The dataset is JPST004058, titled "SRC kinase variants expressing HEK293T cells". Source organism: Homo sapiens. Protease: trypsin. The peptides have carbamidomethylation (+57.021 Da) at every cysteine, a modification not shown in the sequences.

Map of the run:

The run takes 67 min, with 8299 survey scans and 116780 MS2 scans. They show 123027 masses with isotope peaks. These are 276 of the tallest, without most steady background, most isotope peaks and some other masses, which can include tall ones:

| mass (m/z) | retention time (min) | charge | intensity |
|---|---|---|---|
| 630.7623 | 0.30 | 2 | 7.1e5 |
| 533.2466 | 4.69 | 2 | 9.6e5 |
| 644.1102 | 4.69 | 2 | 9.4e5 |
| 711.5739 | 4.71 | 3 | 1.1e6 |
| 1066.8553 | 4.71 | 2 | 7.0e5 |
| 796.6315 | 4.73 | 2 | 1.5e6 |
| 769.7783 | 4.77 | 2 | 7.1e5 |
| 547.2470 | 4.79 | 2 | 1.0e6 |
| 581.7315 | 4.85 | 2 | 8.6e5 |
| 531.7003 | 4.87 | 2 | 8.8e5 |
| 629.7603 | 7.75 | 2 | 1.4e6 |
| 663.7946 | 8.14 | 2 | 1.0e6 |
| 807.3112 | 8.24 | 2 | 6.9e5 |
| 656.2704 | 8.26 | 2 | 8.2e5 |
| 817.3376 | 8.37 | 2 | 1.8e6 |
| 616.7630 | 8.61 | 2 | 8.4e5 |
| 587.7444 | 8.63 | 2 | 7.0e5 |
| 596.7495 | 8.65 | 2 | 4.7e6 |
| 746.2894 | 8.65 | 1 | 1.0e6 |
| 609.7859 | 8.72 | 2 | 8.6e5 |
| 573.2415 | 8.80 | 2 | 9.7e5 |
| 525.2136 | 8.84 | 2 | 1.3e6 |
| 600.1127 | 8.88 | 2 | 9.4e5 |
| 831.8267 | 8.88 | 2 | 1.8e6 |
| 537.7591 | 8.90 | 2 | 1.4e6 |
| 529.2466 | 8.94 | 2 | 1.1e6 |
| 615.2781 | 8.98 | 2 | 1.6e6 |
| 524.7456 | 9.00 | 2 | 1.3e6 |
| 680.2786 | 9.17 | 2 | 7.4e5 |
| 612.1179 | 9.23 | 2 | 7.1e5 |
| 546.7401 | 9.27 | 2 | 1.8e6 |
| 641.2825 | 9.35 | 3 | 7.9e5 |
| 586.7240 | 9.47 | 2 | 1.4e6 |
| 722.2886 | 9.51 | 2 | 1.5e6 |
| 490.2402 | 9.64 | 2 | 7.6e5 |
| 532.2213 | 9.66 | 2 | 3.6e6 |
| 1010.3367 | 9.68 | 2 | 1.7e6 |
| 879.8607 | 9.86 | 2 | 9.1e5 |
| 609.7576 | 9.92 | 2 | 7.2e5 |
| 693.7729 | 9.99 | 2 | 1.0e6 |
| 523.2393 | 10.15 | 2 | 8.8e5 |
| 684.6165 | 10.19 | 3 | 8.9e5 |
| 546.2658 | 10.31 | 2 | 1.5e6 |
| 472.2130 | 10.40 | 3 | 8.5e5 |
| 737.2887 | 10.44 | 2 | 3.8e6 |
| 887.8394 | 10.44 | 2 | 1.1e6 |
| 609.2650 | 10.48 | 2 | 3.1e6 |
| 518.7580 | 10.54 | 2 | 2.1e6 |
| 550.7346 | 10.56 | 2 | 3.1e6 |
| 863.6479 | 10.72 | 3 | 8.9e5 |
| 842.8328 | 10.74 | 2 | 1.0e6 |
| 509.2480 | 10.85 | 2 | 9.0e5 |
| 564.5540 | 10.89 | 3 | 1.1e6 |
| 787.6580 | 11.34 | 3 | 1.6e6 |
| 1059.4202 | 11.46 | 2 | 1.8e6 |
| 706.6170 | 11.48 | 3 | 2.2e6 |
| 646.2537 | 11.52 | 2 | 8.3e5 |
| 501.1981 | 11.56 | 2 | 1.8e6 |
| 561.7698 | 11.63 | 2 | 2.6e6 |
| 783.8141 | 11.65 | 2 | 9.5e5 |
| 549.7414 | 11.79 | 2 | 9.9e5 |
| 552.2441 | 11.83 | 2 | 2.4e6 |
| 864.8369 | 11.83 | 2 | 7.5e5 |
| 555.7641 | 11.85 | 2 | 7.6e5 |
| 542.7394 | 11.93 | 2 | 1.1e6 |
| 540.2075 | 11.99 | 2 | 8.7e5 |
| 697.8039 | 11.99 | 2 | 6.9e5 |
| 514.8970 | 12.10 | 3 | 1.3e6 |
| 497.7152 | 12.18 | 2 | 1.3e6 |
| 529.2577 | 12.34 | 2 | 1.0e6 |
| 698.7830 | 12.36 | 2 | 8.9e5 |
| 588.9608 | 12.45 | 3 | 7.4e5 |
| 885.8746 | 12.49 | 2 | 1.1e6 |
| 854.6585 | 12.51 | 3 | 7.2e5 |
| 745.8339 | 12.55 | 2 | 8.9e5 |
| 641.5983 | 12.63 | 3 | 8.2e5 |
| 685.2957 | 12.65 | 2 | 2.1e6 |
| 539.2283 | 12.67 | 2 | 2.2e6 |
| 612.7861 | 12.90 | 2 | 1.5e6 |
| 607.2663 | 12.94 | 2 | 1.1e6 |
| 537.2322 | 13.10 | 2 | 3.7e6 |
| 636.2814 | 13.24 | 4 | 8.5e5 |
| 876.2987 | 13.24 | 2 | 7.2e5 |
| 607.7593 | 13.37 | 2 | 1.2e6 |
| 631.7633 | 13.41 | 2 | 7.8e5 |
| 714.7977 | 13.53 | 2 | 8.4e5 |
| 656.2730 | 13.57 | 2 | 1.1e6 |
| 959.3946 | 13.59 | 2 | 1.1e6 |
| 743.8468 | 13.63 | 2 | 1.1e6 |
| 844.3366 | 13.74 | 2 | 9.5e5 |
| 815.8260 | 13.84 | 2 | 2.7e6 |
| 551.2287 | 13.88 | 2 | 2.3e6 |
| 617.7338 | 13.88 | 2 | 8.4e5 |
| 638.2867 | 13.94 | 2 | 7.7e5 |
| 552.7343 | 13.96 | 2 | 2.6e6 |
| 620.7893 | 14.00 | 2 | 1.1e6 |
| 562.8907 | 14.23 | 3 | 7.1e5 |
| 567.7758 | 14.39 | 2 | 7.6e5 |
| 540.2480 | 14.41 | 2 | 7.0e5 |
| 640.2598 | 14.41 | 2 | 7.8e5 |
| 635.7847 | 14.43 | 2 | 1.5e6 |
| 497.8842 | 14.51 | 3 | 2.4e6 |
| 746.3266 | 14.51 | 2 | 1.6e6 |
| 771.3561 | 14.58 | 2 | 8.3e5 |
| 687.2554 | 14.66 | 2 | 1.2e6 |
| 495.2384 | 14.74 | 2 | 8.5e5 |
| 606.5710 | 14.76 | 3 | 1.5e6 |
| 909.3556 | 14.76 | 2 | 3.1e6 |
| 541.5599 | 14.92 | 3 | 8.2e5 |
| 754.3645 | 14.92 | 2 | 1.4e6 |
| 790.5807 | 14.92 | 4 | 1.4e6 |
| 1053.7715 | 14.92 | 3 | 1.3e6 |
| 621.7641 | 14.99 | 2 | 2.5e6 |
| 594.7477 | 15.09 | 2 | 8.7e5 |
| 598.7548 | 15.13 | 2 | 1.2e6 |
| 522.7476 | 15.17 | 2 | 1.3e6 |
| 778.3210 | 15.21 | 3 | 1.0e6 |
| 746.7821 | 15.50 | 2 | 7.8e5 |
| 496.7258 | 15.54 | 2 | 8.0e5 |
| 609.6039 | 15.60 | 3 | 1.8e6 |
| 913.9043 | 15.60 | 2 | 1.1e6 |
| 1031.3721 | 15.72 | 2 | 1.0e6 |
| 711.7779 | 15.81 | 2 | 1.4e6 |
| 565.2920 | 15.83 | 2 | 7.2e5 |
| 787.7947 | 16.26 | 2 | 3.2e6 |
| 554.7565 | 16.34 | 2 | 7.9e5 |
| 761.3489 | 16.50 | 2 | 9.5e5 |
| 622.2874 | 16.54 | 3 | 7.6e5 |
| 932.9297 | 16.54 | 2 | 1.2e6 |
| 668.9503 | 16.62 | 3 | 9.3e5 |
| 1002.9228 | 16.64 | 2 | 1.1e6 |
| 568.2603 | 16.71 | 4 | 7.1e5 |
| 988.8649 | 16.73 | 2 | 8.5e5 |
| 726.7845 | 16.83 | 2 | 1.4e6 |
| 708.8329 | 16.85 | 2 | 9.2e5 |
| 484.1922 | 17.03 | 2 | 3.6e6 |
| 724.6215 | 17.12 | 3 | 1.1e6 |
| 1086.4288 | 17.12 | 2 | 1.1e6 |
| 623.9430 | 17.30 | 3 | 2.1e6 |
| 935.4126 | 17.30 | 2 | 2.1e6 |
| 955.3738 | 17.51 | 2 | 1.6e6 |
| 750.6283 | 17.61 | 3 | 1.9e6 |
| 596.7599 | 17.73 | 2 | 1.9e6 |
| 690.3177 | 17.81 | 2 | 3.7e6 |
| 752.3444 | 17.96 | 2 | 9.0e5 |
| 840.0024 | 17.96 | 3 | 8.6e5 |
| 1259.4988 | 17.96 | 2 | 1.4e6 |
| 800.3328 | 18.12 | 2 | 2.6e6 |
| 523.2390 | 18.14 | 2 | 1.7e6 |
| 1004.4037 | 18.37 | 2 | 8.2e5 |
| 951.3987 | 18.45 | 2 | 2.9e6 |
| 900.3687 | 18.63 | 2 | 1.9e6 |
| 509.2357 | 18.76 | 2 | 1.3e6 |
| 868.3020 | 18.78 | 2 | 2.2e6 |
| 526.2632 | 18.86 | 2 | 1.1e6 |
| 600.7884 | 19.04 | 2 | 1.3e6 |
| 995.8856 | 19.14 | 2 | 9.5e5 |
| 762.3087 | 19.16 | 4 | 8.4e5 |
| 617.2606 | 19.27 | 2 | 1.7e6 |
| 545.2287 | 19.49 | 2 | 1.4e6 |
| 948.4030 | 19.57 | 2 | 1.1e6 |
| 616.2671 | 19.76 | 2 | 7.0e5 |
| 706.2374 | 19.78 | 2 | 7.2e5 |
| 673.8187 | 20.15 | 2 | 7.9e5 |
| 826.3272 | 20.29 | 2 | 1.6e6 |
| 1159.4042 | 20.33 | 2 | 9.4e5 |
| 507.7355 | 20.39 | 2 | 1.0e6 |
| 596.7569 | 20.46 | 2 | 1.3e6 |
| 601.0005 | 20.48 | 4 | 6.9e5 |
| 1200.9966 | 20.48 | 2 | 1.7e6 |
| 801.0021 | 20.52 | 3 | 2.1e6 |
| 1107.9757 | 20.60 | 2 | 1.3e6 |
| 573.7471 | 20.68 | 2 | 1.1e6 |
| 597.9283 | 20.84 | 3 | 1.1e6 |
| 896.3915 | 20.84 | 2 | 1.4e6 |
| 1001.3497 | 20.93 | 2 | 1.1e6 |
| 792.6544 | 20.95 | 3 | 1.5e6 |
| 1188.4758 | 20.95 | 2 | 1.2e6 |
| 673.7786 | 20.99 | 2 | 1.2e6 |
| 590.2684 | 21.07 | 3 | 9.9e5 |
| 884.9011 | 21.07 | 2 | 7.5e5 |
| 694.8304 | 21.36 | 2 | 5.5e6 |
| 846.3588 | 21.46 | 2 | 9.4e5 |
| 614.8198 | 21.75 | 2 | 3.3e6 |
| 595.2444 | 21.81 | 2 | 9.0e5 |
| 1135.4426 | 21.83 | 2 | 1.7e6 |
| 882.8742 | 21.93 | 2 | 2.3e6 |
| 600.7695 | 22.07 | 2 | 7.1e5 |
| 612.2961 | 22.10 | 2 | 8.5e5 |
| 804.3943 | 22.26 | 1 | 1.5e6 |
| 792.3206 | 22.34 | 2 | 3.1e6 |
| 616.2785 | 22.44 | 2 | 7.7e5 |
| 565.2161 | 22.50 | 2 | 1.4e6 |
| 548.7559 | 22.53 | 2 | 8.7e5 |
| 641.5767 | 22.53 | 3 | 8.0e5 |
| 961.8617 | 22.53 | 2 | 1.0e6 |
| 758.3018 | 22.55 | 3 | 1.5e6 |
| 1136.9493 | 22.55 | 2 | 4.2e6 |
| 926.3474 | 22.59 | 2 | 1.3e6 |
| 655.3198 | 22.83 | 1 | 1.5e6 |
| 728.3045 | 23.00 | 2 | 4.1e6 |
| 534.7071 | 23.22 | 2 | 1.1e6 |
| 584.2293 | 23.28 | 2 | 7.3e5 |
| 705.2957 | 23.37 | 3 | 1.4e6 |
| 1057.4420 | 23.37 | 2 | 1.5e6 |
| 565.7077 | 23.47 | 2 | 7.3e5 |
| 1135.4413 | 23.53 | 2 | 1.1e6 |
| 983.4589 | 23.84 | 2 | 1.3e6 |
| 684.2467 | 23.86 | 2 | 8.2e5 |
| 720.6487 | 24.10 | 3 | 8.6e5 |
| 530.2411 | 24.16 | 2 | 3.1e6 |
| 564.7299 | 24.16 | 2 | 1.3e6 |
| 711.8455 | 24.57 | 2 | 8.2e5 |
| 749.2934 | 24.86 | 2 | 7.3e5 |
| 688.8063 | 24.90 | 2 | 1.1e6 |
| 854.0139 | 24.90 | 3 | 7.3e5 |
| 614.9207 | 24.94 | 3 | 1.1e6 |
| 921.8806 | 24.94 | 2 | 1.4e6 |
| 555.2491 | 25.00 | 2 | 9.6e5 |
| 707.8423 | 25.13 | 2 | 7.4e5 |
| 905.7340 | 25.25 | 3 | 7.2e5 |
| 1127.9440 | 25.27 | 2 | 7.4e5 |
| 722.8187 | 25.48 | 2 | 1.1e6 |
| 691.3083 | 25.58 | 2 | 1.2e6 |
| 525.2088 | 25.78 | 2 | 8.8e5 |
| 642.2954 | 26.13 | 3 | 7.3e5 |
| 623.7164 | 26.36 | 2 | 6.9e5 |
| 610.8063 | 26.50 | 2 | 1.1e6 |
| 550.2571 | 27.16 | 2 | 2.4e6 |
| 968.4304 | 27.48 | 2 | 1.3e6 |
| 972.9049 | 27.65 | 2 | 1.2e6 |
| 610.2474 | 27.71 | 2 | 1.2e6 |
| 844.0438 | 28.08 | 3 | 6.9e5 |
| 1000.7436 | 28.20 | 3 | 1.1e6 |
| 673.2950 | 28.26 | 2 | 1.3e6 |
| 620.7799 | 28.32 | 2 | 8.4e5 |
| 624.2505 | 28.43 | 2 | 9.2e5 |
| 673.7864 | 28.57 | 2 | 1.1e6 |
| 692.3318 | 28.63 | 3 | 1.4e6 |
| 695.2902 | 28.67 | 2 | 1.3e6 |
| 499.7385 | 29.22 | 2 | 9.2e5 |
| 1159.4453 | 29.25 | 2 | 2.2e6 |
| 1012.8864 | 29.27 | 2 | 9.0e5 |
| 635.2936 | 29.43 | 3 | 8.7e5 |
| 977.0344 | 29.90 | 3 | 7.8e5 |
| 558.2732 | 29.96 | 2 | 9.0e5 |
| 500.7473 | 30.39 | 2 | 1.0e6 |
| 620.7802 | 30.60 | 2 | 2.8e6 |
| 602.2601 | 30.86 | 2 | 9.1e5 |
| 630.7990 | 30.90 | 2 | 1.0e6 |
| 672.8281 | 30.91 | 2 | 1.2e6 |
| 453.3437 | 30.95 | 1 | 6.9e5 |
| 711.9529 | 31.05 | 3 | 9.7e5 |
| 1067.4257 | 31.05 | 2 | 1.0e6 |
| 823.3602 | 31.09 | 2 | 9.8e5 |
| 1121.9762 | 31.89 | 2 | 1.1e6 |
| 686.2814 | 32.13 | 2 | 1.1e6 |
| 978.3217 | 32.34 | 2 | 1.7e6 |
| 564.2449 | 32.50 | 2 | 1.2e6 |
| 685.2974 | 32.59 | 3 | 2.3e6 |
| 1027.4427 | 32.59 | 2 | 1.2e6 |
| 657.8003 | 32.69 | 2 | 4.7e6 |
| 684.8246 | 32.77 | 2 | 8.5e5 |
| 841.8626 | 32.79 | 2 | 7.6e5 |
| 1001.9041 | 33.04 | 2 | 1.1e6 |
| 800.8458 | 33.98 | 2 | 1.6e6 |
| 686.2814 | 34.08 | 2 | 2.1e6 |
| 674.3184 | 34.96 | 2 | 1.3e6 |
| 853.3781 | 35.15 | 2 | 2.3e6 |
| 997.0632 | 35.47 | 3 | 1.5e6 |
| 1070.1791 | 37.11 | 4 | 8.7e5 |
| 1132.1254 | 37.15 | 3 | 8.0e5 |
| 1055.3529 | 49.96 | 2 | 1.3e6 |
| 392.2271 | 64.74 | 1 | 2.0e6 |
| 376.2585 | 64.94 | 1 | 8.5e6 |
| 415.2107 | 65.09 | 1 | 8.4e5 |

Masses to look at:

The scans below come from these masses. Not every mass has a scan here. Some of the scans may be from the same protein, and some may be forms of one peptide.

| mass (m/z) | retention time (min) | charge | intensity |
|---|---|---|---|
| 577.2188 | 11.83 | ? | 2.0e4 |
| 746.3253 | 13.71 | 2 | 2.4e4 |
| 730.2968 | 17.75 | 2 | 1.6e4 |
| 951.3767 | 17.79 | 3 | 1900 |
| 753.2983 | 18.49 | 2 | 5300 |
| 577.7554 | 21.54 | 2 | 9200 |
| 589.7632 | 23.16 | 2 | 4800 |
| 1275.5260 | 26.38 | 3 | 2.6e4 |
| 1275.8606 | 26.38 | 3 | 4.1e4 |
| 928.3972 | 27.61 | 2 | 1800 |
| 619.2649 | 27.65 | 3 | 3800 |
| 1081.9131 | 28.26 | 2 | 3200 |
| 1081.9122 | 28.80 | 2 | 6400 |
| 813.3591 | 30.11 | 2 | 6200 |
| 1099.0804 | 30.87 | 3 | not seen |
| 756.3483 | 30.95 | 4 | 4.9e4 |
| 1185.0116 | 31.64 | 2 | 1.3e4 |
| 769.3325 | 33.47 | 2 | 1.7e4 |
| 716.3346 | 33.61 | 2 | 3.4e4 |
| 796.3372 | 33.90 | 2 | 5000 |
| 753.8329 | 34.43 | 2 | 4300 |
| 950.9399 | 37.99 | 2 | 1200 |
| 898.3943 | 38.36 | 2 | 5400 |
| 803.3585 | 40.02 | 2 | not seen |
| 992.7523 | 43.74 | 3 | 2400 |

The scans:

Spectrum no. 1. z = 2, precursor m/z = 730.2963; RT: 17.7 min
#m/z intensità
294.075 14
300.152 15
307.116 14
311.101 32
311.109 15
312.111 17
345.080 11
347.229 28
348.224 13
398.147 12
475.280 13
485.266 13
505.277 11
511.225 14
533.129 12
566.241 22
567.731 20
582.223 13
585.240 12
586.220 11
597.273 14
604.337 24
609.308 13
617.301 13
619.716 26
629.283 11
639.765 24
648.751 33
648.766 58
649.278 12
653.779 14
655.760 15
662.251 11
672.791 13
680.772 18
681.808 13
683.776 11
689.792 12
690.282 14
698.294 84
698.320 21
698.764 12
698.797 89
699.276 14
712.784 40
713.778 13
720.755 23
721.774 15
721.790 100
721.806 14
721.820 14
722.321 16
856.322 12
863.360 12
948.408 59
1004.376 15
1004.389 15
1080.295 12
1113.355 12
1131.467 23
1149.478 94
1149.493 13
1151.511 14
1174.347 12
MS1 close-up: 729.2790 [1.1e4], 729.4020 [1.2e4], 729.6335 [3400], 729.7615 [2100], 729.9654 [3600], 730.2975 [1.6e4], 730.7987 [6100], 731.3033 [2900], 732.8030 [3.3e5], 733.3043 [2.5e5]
Peak identities: [(347.229, "y3+"), (475.280, "y4+"), (604.337, "y5+"), (948.408, "y7+"), (1149.478, "y9+"), (648.766, "y10++"), (311.109, "b2+"), (1113.355, "b8+"), (1131.467, "y9-H2O+"), (566.241, "y9-H2O++"), (639.765, "y10-H2O++"), (698.294, "prec-CH4SO++"), (721.774, "prec-NH3++"), (698.797, "prec-CH4SO++ iso1")]
Interpretation: YM[+15.9949]SNTY[+79.9663]EQLSK (confidence 95%)

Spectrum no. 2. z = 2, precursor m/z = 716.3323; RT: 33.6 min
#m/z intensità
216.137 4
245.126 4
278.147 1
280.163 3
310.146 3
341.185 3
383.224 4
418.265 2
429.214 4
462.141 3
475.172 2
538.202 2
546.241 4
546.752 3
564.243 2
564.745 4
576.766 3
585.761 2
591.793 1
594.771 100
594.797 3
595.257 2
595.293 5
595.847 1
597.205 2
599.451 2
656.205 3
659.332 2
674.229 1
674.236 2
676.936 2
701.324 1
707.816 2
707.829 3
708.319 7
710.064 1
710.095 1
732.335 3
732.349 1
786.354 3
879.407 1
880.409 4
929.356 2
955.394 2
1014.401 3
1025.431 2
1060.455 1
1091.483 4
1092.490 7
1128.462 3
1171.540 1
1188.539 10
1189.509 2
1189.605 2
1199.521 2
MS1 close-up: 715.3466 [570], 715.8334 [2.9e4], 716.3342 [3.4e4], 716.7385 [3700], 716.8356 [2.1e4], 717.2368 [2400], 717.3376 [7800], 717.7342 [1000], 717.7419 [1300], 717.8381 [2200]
Peak identities: [(418.265, "y4+"), (732.335, "y6+"), (879.407, "y7+"), (1091.483, "y9+"), (546.241, "y9++"), (1188.539, "y10+"), (594.771, "y10++"), (341.185, "b3+"), (1014.401, "b8+"), (564.243, "b9++"), (585.761, "y10-H2O++"), (216.137, "a2+"), (707.816, "prec-NH3++"), (462.141, "int(FAY[+79.9663])"), (674.229, "int(PDFAY[+79.9663])")]
Interpretation: DKPPDFAY[+79.9663]LASK (confidence 99%)

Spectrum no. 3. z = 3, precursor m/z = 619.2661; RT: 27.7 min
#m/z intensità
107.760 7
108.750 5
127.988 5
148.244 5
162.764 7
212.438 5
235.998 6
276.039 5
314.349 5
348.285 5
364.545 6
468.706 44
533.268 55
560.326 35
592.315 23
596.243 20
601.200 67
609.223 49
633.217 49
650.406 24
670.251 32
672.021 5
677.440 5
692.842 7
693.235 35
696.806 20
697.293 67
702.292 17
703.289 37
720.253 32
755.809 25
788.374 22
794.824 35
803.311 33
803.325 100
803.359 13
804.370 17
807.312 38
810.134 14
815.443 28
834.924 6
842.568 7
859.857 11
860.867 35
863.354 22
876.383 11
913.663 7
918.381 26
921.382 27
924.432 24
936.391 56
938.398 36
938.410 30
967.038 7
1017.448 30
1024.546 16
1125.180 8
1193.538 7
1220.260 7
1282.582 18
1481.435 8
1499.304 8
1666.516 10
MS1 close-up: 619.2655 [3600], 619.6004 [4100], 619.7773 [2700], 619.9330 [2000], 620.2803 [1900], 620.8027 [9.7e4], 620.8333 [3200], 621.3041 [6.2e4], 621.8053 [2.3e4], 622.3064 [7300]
Peak identities: [(702.292, "y5+"), (936.391, "y7+"), (468.706, "y7++"), (803.325, "y12++"), (859.857, "y13++"), (1017.448, "b8+"), (918.381, "y7-H2O+"), (794.824, "y12-NH3++"), (670.251, "int(PESLY[+79.9663])")]
Interpretation: HLPESLY[+79.9663]PHTY[+79.9663]NPK (confidence 85%); alternatively none of these (confidence 15%)

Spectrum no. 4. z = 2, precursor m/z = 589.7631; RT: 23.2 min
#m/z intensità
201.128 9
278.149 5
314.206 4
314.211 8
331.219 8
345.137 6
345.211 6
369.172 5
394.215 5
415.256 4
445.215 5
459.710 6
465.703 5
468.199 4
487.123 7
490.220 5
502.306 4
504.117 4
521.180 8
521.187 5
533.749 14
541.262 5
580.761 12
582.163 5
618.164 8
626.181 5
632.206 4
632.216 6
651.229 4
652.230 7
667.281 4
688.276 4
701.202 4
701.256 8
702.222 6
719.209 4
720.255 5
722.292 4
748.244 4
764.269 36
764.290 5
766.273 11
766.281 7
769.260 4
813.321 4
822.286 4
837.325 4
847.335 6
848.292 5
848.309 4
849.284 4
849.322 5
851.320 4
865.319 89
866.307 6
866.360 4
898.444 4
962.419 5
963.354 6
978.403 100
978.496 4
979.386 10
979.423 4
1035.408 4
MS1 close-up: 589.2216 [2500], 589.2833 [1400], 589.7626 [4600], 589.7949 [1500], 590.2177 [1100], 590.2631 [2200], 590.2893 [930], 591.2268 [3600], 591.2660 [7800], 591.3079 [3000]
Peak identities: [(278.149, "y2+"), (521.180, "y3+"), (764.269, "y5+"), (865.319, "y6+"), (978.403, "y7+"), (314.206, "b3+"), (415.256, "b4+"), (632.216, "y4-H2O+"), (848.292, "y6-NH3+"), (580.761, "prec-H2O++"), (487.123, "int(NEY[+79.9663])"), (504.117, "int(EY[+79.9663]M)"), (618.164, "int(NEY[+79.9663]M)")]
Interpretation: TVITNEY[+79.9663]MK (confidence 99%)

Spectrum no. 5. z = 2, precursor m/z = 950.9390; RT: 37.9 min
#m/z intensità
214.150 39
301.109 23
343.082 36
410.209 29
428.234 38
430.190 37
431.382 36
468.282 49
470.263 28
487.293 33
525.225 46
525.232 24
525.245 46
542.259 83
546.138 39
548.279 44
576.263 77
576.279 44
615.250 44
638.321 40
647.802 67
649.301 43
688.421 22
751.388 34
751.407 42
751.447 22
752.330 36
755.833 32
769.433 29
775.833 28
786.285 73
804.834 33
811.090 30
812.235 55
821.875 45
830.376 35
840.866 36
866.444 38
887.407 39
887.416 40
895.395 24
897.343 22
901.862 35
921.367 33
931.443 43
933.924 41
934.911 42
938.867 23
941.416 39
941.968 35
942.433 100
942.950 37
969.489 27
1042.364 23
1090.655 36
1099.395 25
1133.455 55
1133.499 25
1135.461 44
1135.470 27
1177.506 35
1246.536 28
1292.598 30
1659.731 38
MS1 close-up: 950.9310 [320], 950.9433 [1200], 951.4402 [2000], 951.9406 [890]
Peak identities: [(576.263, "y5+"), (1133.455, "y9+"), (1246.536, "y10+"), (1659.731, "y14+"), (830.376, "y14++"), (542.259, "b5+"), (430.190, "y4-NH3+"), (410.209, "b4-NH3+"), (525.232, "b5-NH3+"), (638.321, "b6-NH3+"), (751.407, "b7-NH3+"), (942.433, "prec-NH3++"), (470.263, "int(QDLL)")]
Interpretation: QLGQDLLNSY[+79.9663]IENEGK (confidence 90%)

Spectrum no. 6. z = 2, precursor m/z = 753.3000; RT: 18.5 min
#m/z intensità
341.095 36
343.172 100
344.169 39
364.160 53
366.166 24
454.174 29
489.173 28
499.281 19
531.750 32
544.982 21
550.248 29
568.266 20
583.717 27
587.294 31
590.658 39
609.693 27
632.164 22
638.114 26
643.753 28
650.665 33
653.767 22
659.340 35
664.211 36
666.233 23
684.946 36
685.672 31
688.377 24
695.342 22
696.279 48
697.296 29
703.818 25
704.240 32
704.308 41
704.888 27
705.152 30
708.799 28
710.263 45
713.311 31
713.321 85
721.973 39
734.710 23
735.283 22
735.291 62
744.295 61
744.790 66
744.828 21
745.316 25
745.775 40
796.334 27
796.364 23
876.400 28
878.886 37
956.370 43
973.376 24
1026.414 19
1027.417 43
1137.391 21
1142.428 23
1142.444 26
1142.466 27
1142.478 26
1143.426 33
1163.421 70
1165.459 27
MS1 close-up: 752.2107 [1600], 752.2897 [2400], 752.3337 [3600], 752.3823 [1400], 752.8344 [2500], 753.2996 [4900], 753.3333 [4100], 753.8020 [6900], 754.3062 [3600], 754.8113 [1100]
Peak identities: [(364.160, "y3+"), (710.263, "y6+"), (1163.421, "y9+"), (343.172, "b3+"), (796.334, "b6+"), (956.370, "b7+"), (1027.417, "b8+"), (1142.428, "b9+"), (666.233, "b5-NH3+"), (704.308, "prec-H3PO4++"), (744.295, "prec-H2O++"), (744.790, "prec-NH3++"), (454.174, "int(PY[+79.9663]I)")]
Interpretation: GERPY[+79.9663]ICADCGK (confidence 90%)

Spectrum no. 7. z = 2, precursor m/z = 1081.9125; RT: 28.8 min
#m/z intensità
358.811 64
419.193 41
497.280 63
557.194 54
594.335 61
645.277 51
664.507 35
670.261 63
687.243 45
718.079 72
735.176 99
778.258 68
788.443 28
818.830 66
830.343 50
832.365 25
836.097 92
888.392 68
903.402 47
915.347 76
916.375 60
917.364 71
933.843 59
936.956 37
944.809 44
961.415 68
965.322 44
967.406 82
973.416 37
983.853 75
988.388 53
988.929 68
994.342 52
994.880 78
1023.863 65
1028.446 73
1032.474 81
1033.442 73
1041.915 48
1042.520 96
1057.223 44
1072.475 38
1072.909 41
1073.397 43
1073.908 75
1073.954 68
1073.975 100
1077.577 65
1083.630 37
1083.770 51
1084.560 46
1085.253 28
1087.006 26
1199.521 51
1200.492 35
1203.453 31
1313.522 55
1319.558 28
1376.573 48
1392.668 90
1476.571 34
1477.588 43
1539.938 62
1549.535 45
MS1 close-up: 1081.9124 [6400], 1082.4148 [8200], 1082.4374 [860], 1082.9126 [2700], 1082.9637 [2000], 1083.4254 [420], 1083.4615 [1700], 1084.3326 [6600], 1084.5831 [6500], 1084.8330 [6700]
Peak identities: [(1313.522, "y10+"), (1476.571, "y11+"), (687.243, "b6+"), (965.322, "b8+"), (1072.909, "prec-H2O++"), (1073.397, "prec-NH3++"), (1073.908, "prec-NH3++ iso1")]
Interpretation: STPY[+79.9663]SAYDPETY[+79.9663]TGHWK (confidence 40%); alternatively S[+79.9663]TPYSAYDPETY[+79.9663]TGHWK (confidence 10%); alternatively none of these (confidence 50%)

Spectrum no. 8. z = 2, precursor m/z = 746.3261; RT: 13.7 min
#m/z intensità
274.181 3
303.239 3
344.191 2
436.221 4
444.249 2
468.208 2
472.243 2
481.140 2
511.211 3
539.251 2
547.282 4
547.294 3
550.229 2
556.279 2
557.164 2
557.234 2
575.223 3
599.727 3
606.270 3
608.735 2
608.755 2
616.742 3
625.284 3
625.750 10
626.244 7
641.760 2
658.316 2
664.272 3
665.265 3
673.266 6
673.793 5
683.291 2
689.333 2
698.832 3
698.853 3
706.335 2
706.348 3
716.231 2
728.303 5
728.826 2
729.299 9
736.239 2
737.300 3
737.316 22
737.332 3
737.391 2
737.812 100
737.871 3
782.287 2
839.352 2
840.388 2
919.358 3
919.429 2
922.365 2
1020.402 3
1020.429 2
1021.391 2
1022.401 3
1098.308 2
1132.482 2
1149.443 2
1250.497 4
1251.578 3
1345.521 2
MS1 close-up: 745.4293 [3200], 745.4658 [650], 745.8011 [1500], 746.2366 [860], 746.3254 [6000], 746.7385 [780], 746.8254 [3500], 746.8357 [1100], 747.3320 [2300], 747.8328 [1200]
Peak identities: [(547.282, "y4+"), (919.358, "y6+"), (1020.402, "y7+"), (1149.443, "y8+"), (575.223, "y8++"), (1250.497, "y9+"), (625.750, "y9++"), (472.243, "b4+"), (1345.521, "b10+"), (673.266, "b10++"), (658.316, "y5-H2O+"), (616.742, "y9-H2O++"), (664.272, "b10-H2O++"), (737.316, "prec-H2O++"), (737.812, "prec-NH3++")]
Interpretation: QLTETY[+79.9663]EEDRK (confidence 99%)

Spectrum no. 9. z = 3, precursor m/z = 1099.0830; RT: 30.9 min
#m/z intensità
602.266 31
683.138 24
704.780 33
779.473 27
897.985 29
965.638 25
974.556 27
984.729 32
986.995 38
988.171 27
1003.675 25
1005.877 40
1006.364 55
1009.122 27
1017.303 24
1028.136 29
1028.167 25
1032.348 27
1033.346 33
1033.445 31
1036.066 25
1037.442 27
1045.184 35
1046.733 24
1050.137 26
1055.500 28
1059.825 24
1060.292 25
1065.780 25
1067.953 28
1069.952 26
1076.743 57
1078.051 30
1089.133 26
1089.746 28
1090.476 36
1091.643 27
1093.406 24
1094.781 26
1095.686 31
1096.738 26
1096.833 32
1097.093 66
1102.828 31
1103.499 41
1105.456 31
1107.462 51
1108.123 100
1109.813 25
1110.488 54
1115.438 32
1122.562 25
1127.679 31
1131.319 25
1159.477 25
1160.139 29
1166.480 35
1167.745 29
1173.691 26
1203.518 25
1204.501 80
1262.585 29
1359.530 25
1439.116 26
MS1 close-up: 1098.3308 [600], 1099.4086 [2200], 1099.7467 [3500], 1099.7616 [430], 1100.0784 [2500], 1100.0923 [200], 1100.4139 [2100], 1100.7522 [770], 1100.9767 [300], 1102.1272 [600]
Peak identities: -
Interpretation: no confident match

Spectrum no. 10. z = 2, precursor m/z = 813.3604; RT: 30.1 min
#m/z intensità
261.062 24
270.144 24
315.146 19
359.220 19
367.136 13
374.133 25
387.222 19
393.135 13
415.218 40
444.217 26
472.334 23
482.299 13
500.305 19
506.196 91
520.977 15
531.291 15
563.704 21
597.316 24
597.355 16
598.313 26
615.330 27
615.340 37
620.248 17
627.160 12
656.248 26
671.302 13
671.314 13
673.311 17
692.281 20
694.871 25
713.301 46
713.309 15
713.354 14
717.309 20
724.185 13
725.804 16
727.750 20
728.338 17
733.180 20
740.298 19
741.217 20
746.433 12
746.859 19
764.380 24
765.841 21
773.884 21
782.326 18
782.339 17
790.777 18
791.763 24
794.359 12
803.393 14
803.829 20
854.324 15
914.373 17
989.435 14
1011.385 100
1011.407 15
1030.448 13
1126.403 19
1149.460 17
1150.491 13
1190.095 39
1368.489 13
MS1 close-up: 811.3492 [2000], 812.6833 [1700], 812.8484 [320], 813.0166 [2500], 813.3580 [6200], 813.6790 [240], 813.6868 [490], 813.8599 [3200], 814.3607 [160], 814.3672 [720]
Peak identities: [(671.302, "y4+"), (1011.385, "y6+"), (506.196, "y6++"), (1126.403, "y7+"), (563.704, "y7++"), (620.248, "y8++"), (713.301, "y10++"), (387.222, "b4+"), (500.305, "b5+"), (615.330, "b6+"), (270.144, "b3-H2O+"), (482.299, "b5-H2O+"), (597.316, "b6-H2O+"), (717.309, "b11-H2O++"), (764.380, "prec-H3PO4++"), (415.218, "int(SVLD)")]
Interpretation: TVSVLDPY[+79.9663]Y[+79.9663]RPR (confidence 90%)

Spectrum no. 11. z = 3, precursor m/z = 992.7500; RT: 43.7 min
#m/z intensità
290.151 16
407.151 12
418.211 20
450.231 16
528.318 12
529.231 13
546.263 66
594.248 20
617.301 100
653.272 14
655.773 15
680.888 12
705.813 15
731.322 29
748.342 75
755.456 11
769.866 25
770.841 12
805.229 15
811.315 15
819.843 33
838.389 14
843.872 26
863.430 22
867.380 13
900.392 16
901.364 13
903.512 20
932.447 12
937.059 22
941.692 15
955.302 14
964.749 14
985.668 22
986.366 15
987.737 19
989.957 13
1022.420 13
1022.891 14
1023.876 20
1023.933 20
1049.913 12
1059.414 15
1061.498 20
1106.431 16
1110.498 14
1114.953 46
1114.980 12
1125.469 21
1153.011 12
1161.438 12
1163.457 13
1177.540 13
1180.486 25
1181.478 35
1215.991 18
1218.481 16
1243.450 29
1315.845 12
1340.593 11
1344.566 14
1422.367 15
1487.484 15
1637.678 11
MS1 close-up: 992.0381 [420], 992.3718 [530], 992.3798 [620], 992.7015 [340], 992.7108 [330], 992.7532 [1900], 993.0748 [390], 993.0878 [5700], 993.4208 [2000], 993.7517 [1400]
Peak identities: [(290.151, "y2+"), (418.211, "y3+"), (546.263, "y4+"), (617.301, "y5+"), (748.342, "y6+"), (932.447, "y8+"), (1061.498, "y9+"), (1125.469, "y19++"), (529.231, "y4-NH3+"), (731.322, "y6-NH3+"), (450.231, "b4-H2O+")]
Interpretation: QEPLGSDSEGVNCLAY[+79.9663]DEAIMAQQDR (confidence 40%); alternatively QEPLGSDS[+79.9663]EGVNCLAYDEAIMAQQDR (confidence 25%); alternatively QEPLGS[+79.9663]DSEGVNCLAYDEAIMAQQDR (confidence 20%)

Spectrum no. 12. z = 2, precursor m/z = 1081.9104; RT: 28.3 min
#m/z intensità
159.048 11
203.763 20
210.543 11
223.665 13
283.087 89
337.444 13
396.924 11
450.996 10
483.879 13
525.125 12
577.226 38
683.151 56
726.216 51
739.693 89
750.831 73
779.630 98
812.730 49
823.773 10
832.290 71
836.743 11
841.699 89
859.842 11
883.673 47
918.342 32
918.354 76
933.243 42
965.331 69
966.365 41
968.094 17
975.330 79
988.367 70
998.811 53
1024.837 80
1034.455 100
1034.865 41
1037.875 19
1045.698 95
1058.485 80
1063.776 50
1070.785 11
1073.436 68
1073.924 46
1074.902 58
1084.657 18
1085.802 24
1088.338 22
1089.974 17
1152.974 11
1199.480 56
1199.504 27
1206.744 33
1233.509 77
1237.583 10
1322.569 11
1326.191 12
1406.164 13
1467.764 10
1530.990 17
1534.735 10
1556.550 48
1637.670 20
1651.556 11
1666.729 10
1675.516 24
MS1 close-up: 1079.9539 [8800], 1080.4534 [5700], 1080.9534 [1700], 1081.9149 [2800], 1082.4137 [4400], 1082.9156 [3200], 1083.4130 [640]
Peak identities: [(1556.550, "y11+"), (965.331, "b8+"), (832.290, "b7-H2O+")]
Interpretation: STPYSAY[+79.9663]DPETY[+79.9663]TGHWK (confidence 55%); alternatively none of these (confidence 45%)

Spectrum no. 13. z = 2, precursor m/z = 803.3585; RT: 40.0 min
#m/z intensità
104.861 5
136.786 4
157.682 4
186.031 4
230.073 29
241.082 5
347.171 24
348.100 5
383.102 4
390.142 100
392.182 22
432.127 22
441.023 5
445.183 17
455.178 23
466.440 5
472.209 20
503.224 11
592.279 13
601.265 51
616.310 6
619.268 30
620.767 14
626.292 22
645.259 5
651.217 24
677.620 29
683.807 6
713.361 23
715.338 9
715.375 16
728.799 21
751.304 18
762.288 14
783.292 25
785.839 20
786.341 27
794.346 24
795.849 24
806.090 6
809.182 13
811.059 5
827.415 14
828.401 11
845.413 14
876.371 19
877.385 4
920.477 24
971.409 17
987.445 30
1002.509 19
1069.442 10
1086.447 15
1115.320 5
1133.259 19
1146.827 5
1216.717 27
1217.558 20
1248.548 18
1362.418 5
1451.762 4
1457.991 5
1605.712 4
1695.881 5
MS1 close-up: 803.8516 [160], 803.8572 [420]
Peak identities: [(390.142, "y2+"), (503.224, "y3+"), (616.310, "y4+"), (713.361, "y5+"), (827.415, "y6+"), (987.445, "y7+"), (1248.548, "y9+"), (472.209, "b4+"), (619.268, "b5+"), (455.178, "b4-NH3+"), (601.265, "b5-H2O+"), (762.288, "b6-NH3+"), (1086.447, "b9-NH3+"), (794.346, "prec-H2O++")]
Interpretation: ELDNFCNPIIY[+79.9663]K (confidence 99%)

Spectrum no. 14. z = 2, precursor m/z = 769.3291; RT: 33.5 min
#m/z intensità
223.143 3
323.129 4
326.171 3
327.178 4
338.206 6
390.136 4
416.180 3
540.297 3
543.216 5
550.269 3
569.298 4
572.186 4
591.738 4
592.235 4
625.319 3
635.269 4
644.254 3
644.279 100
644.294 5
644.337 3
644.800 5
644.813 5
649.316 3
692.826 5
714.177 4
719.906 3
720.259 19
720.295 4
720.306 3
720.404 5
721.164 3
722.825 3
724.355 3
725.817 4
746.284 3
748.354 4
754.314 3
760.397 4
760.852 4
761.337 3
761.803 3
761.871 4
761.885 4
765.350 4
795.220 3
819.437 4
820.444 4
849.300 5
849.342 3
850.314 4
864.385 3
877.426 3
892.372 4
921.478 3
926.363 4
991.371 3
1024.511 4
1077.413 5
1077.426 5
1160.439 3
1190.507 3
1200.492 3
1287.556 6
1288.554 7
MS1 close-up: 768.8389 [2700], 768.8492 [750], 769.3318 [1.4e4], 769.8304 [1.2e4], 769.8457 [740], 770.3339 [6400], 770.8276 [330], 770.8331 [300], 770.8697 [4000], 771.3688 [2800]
Peak identities: [(390.136, "y2+"), (720.259, "y6+"), (849.300, "y7+"), (1077.413, "y9+"), (1190.507, "y10+"), (1287.556, "y11+"), (644.279, "y11++"), (725.817, "y12++"), (635.269, "y11-H2O++"), (326.171, "int(PLD)"), (625.319, "int(PLDLEG)"), (1288.554, "y11+ iso1")]
Interpretation: SYPLDLEGGSEY[+79.9663]K (confidence 98%)

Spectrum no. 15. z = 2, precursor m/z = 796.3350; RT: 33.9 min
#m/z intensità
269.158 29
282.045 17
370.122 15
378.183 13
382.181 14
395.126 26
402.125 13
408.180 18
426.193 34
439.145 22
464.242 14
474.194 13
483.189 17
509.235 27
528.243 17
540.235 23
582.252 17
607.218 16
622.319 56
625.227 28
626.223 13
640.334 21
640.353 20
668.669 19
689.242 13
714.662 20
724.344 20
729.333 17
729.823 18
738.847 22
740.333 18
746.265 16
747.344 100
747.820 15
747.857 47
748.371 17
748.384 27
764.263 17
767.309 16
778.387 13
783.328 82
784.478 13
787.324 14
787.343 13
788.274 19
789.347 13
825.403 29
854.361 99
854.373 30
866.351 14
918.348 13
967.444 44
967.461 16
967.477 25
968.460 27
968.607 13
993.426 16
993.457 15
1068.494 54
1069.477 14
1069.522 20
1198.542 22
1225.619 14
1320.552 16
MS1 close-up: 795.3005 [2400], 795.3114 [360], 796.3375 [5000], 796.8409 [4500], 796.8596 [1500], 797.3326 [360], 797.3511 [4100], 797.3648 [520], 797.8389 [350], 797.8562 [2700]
Peak identities: [(540.235, "y4+"), (783.328, "y6+"), (854.361, "y7+"), (967.444, "y8+"), (1068.494, "y9+"), (282.045, "b3+"), (395.126, "b4+"), (625.227, "b6+"), (426.193, "b5-H3PO4+"), (607.218, "b6-H2O+"), (640.334, "b7-H3PO4+"), (825.403, "b9-H3PO4+"), (747.344, "prec-H3PO4++"), (787.324, "prec-H2O++")]
Interpretation: S[+79.9663]GGIETIANEYSDR (confidence 99%)

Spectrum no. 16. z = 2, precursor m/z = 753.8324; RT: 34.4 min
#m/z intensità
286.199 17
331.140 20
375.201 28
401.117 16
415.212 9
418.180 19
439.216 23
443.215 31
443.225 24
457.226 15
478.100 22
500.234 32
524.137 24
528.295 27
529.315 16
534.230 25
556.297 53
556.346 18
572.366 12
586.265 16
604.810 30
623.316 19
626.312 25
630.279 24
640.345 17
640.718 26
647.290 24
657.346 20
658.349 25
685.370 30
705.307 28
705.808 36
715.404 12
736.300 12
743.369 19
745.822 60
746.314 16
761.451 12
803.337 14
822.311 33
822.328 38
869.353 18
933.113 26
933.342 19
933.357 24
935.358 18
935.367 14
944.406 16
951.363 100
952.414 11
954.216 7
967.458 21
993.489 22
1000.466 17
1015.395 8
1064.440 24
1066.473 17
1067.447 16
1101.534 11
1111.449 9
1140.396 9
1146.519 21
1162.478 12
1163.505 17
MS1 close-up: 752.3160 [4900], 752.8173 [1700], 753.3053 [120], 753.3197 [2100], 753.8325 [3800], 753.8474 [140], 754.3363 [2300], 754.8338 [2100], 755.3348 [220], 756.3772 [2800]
Peak identities: [(822.328, "y6+"), (951.363, "y7+"), (1064.440, "y8+"), (443.215, "b4+"), (556.297, "b5+"), (1015.395, "b8+"), (933.357, "y7-H2O+")]
Interpretation: VDDLLESY[+79.9663]M[+15.9949]GIR (confidence 90%)

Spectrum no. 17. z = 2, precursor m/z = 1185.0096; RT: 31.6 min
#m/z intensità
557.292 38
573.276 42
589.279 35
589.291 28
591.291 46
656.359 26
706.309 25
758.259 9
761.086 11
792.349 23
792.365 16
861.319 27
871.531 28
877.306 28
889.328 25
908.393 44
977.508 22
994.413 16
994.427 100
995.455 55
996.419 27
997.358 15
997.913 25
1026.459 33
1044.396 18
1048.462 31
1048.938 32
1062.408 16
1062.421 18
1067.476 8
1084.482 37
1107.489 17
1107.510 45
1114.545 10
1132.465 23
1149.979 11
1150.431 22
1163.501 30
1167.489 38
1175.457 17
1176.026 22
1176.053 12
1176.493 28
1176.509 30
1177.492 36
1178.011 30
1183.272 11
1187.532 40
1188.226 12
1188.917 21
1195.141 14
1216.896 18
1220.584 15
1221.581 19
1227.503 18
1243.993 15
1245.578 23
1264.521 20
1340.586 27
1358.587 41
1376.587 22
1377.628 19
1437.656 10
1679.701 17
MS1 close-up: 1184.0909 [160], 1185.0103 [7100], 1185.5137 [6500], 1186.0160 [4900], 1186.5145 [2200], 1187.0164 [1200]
Peak identities: [(591.291, "y5+"), (792.365, "y7+"), (994.413, "y9+"), (1107.510, "y10+"), (1220.584, "y11+"), (1679.701, "y14+"), (997.913, "y17++"), (1048.462, "y18++"), (589.279, "b6+"), (1062.408, "b9+"), (573.276, "y5-H2O+"), (1044.396, "b9-H2O+"), (1176.026, "prec-H2O++"), (1176.493, "prec-NH3++"), (1221.581, "y11+ iso1")]
Interpretation: TTATVDTY[+79.9663]ESLLSDSNSNQSR (confidence 98%)

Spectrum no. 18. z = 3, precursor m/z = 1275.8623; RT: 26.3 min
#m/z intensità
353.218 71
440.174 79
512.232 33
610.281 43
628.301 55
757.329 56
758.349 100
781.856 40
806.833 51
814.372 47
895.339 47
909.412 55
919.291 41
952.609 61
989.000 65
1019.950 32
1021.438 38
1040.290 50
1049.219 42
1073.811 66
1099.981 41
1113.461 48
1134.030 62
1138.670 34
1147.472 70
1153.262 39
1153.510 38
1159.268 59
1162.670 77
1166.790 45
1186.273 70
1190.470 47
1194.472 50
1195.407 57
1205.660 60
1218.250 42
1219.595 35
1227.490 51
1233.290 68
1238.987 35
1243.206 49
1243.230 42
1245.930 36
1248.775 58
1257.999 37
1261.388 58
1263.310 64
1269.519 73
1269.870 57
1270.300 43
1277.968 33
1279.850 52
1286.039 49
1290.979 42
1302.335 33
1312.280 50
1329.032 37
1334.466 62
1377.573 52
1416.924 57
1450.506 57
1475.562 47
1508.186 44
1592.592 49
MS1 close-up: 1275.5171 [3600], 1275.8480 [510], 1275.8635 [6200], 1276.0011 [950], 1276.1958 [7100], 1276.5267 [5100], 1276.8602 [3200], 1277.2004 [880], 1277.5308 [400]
Peak identities: [(1021.438, "y8+"), (610.281, "y10++"), (1113.461, "y18++"), (1329.032, "y22++"), (1377.573, "y23++"), (628.301, "b7+"), (757.329, "b8+"), (814.372, "b9+"), (440.174, "b5-H2O+"), (1269.519, "prec-H2O+++"), (1269.870, "prec-NH3+++")]
Interpretation: EGEAAAVEGPCPSQESLS[+79.9663]QEENPEPTEDERSEEK isolated at M+1 (confidence 20%); alternatively EGEAAAVEGPCPSQES[+79.9663]LSQEENPEPTEDERSEEK isolated at M+1 (confidence 15%); alternatively EGEAAAVEGPCPSQESLSQEENPEPTEDERS[+79.9663]EEK isolated at M+1 (confidence 10%); alternatively EGEAAAVEGPCPSQESLSQEENPEPT[+79.9663]EDERSEEK isolated at M+1 (confidence 5%); alternatively none of these (confidence 50%)

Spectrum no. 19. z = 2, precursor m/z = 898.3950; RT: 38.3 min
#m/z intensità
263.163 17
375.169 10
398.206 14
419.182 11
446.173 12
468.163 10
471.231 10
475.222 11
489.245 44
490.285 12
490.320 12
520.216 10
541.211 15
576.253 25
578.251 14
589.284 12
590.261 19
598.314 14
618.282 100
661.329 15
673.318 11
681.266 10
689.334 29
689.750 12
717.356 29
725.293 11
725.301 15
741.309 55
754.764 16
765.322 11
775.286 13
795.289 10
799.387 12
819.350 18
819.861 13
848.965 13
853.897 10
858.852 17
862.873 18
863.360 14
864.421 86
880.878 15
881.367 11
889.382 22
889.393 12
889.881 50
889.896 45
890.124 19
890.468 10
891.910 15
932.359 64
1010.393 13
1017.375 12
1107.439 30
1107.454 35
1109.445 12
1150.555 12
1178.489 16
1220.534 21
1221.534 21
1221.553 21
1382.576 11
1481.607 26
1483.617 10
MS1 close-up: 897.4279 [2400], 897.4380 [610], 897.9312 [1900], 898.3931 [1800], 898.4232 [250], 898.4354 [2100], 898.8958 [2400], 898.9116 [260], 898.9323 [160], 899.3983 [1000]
Peak identities: [(489.245, "y4+"), (618.282, "y5+"), (717.356, "y6+"), (864.421, "y7+"), (1107.454, "y8+"), (1220.534, "y9+"), (1481.607, "y11+"), (741.309, "y11++"), (819.350, "y13++"), (862.873, "y14++"), (576.253, "b6+"), (689.334, "b7+"), (932.359, "b8+"), (1178.489, "b10+"), (471.231, "y4-H2O+"), (398.206, "b5-H2O+"), (889.382, "prec-H2O++"), (889.881, "prec-NH3++"), (375.169, "int(TCL)"), (1221.534, "y9+ iso1")]
Interpretation: ASGVTCLY[+79.9663]FVEEGQR (confidence 99%)

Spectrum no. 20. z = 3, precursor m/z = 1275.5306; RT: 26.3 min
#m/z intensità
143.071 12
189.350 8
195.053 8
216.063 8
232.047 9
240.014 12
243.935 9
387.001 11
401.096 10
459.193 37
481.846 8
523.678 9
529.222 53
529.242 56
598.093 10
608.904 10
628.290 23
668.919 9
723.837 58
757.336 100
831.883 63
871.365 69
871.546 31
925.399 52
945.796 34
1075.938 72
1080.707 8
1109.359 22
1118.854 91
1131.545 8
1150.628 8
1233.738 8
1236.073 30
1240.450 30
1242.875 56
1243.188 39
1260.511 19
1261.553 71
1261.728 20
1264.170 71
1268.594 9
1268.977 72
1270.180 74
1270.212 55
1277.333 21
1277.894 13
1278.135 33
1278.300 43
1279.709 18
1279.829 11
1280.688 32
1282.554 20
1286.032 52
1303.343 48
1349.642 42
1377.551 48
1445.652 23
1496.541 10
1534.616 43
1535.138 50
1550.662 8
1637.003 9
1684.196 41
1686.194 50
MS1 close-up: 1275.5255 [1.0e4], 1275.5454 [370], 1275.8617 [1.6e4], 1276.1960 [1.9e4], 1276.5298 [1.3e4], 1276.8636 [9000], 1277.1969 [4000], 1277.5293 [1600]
Peak identities: [(1445.652, "y12+"), (1377.551, "y23++"), (1534.616, "y26++"), (1684.196, "y29++"), (529.222, "b6+"), (628.290, "b7+"), (757.336, "b8+"), (1242.875, "prec-H3PO4+++")]
Interpretation: EGEAAAVEGPCPSQES[+79.9663]LSQEENPEPTEDERSEEK (confidence 20%); alternatively EGEAAAVEGPCPSQESLS[+79.9663]QEENPEPTEDERSEEK (confidence 20%); alternatively EGEAAAVEGPCPSQESLSQEENPEPTEDERS[+79.9663]EEK (confidence 10%); alternatively EGEAAAVEGPCPS[+79.9663]QESLSQEENPEPTEDERSEEK (confidence 5%); alternatively none of these (confidence 45%)

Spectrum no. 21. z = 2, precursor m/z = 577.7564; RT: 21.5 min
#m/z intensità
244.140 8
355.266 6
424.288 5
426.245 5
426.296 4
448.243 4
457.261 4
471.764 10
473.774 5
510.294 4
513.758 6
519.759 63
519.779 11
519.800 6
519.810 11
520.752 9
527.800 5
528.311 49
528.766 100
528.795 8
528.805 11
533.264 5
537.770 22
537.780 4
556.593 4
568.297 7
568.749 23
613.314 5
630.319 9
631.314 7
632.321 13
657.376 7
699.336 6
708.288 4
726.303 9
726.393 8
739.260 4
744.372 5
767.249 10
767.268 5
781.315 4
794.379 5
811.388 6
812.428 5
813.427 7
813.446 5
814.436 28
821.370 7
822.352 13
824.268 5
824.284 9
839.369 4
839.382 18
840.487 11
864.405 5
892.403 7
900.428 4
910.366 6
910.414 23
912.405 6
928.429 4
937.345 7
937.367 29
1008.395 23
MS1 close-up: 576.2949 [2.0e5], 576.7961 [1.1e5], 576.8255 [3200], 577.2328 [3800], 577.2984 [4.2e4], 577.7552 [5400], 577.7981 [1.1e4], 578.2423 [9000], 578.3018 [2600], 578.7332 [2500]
Peak identities: [(744.372, "y6+"), (244.140, "b2+"), (767.249, "b5+"), (824.268, "b6+"), (937.367, "b7+"), (1008.395, "b8+"), (900.428, "y8-H3PO4+"), (426.245, "b4-H3PO4+"), (726.303, "b6-H3PO4+"), (839.382, "b7-H3PO4+"), (910.414, "b8-H3PO4+"), (739.260, "a5+"), (528.766, "prec-H3PO4++"), (568.749, "prec-H2O++")]
Interpretation: RSS[+79.9663]LY[+79.9663]GIAK (confidence 85%); alternatively RS[+79.9663]SLY[+79.9663]GIAK (confidence 15%)

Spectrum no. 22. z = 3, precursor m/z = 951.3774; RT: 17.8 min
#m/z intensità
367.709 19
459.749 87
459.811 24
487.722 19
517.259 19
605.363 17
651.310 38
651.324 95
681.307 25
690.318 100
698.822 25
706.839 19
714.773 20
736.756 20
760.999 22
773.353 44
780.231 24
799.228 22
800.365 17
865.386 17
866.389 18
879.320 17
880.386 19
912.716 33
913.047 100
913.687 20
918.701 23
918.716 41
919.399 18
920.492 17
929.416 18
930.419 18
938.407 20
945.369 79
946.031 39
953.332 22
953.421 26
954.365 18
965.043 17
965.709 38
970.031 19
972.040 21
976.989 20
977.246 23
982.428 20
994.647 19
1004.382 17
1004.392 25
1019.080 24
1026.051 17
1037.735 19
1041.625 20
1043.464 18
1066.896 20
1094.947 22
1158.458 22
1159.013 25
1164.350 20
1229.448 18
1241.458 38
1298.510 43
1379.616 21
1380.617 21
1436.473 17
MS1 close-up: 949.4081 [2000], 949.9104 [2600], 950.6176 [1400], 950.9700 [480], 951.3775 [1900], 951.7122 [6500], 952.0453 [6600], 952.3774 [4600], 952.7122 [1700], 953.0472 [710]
Peak identities: [(605.363, "y5+"), (367.709, "y6++"), (459.749, "y8++"), (517.259, "y9++"), (651.324, "y12++"), (773.353, "y14++"), (866.389, "y16++"), (938.407, "y18++"), (1241.458, "y22++"), (706.839, "y13-H2O++"), (929.416, "y18-H2O++"), (879.320, "b7-H3PO4+"), (918.716, "prec-H3PO4+++"), (945.369, "prec-H2O+++")]
Interpretation: EQLS[+79.9663]ET[+79.9663]EGSGEDEPGNDPSETTQKK (confidence 50%); alternatively EQLS[+79.9663]ETEGS[+79.9663]GEDEPGNDPSETTQKK (confidence 25%); alternatively EQLSET[+79.9663]EGS[+79.9663]GEDEPGNDPSETTQKK (confidence 10%)

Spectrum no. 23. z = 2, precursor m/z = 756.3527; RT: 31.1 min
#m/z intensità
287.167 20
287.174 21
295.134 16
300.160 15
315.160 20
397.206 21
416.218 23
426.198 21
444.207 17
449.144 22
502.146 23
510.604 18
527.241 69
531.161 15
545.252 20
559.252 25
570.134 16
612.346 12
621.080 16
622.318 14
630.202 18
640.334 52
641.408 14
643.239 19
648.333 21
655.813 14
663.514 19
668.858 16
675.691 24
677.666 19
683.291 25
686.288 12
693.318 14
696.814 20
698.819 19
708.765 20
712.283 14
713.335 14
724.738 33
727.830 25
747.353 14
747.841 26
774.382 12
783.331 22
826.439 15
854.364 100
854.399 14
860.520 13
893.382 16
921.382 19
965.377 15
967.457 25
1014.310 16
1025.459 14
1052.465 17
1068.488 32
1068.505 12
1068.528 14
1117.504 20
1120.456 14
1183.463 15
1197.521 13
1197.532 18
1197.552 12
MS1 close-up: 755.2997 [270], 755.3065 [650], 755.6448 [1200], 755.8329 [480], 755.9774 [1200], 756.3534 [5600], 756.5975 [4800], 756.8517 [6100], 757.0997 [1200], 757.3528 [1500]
Against scan 15, the neutral mass is about 79.96 Da lighter. Recurring here: that scan's y6+, y7+, y8+ and y9+. Shifted by that mass: scan 15's b4+ to 315.160, b6+ to 545.252.
Peak identities: [(783.331, "y6+"), (854.364, "y7+"), (967.457, "y8+"), (1068.488, "y9+"), (1197.532, "y10+"), (655.813, "y11++"), (315.160, "b4+"), (444.207, "b5+"), (545.252, "b6+"), (426.198, "b5-H2O+"), (527.241, "b6-H2O+"), (640.334, "b7-H2O+"), (1117.504, "b11-H2O+"), (747.353, "prec-H2O++"), (747.841, "prec-NH3++")]
Interpretation: SGGIETIANEYSDR (confidence 90%)

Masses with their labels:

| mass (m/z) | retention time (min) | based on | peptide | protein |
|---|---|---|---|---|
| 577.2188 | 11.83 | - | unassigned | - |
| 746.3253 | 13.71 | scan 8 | QLTETY[+79.9663]EEDRK | PIBF1 |
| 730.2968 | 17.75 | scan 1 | YM[+15.9949]SNTY[+79.9663]EQLSK | USP4 |
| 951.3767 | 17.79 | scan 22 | EQLS[+79.9663]ET[+79.9663]EGSGEDEPGNDPSETTQKK (site uncertain) | USP4 |
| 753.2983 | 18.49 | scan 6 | GERPY[+79.9663]ICADCGK | ZNF629 |
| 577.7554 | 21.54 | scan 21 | RSS[+79.9663]LY[+79.9663]GIAK (site uncertain) | DENND4C |
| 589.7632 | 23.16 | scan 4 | TVITNEY[+79.9663]MK | PITPNA |
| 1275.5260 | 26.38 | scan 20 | EGEAAAVEGPCPSQES[+79.9663]LSQEENPEPTEDERSEEK (only a guess) | METTL16, if the peptide is right |
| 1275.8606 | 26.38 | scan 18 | EGEAAAVEGPCPSQESLS[+79.9663]QEENPEPTEDERSEEK isolated at M+1 (only a guess) | METTL16, if the peptide is right |
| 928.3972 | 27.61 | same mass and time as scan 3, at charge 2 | HLPESLY[+79.9663]PHTY[+79.9663]NPK | TOPBP1 |
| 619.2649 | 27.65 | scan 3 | HLPESLY[+79.9663]PHTY[+79.9663]NPK | TOPBP1 |
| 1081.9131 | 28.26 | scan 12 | STPYSAY[+79.9663]DPETY[+79.9663]TGHWK (uncertain) | TRMT2A, if the peptide is right |
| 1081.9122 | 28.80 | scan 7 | STPY[+79.9663]SAYDPETY[+79.9663]TGHWK (only a guess) | TRMT2A, if the peptide is right |
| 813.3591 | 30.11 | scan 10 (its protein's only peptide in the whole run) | TVSVLDPY[+79.9663]Y[+79.9663]RPR | TESK2 (rests on one peptide) |
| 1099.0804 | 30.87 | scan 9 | unassigned | - |
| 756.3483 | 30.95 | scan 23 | SGGIETIANEYSDR | HSPA4L |
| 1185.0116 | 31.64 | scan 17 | TTATVDTY[+79.9663]ESLLSDSNSNQSR | DENND4C |
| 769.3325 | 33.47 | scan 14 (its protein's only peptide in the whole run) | SYPLDLEGGSEY[+79.9663]K | FTSJ1 (rests on one peptide) |
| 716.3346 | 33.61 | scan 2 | DKPPDFAY[+79.9663]LASK | METTL16 |
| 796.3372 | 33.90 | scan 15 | S[+79.9663]GGIETIANEYSDR | HSPA4L |
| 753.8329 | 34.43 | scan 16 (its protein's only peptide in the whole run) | VDDLLESY[+79.9663]M[+15.9949]GIR | GIPC1 (or a close relative) (rests on one peptide) |
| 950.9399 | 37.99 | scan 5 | QLGQDLLNSY[+79.9663]IENEGK | HSPA4L |
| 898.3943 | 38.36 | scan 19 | ASGVTCLY[+79.9663]FVEEGQR | TRMT2A |
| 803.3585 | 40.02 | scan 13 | ELDNFCNPIIY[+79.9663]K | HSPA4L |
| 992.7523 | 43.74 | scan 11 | QEPLGSDSEGVNCLAY[+79.9663]DEAIMAQQDR (site uncertain) | OTUB1 |

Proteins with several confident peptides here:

- Scans 1 and 22: 2 peptides of Ubiquitin carboxyl-terminal hydrolase 4 (USP4, Q13107). These scans cover residues 187-197 and 672-696 of its 963 residues.
- Scans 5, 13, 15 and 23: 3 peptides of Heat shock 70 kDa protein 4L (HSPA4L, O95757). These scans cover residues 20-33, 591-606 and 777-788 of its 839 residues.
- Scans 17 and 21: 2 peptides of DENN domain-containing protein 4C (DENND4C, Q5VZ89). These scans cover residues 1149-1169 and 1182-1190 of its 1909 residues.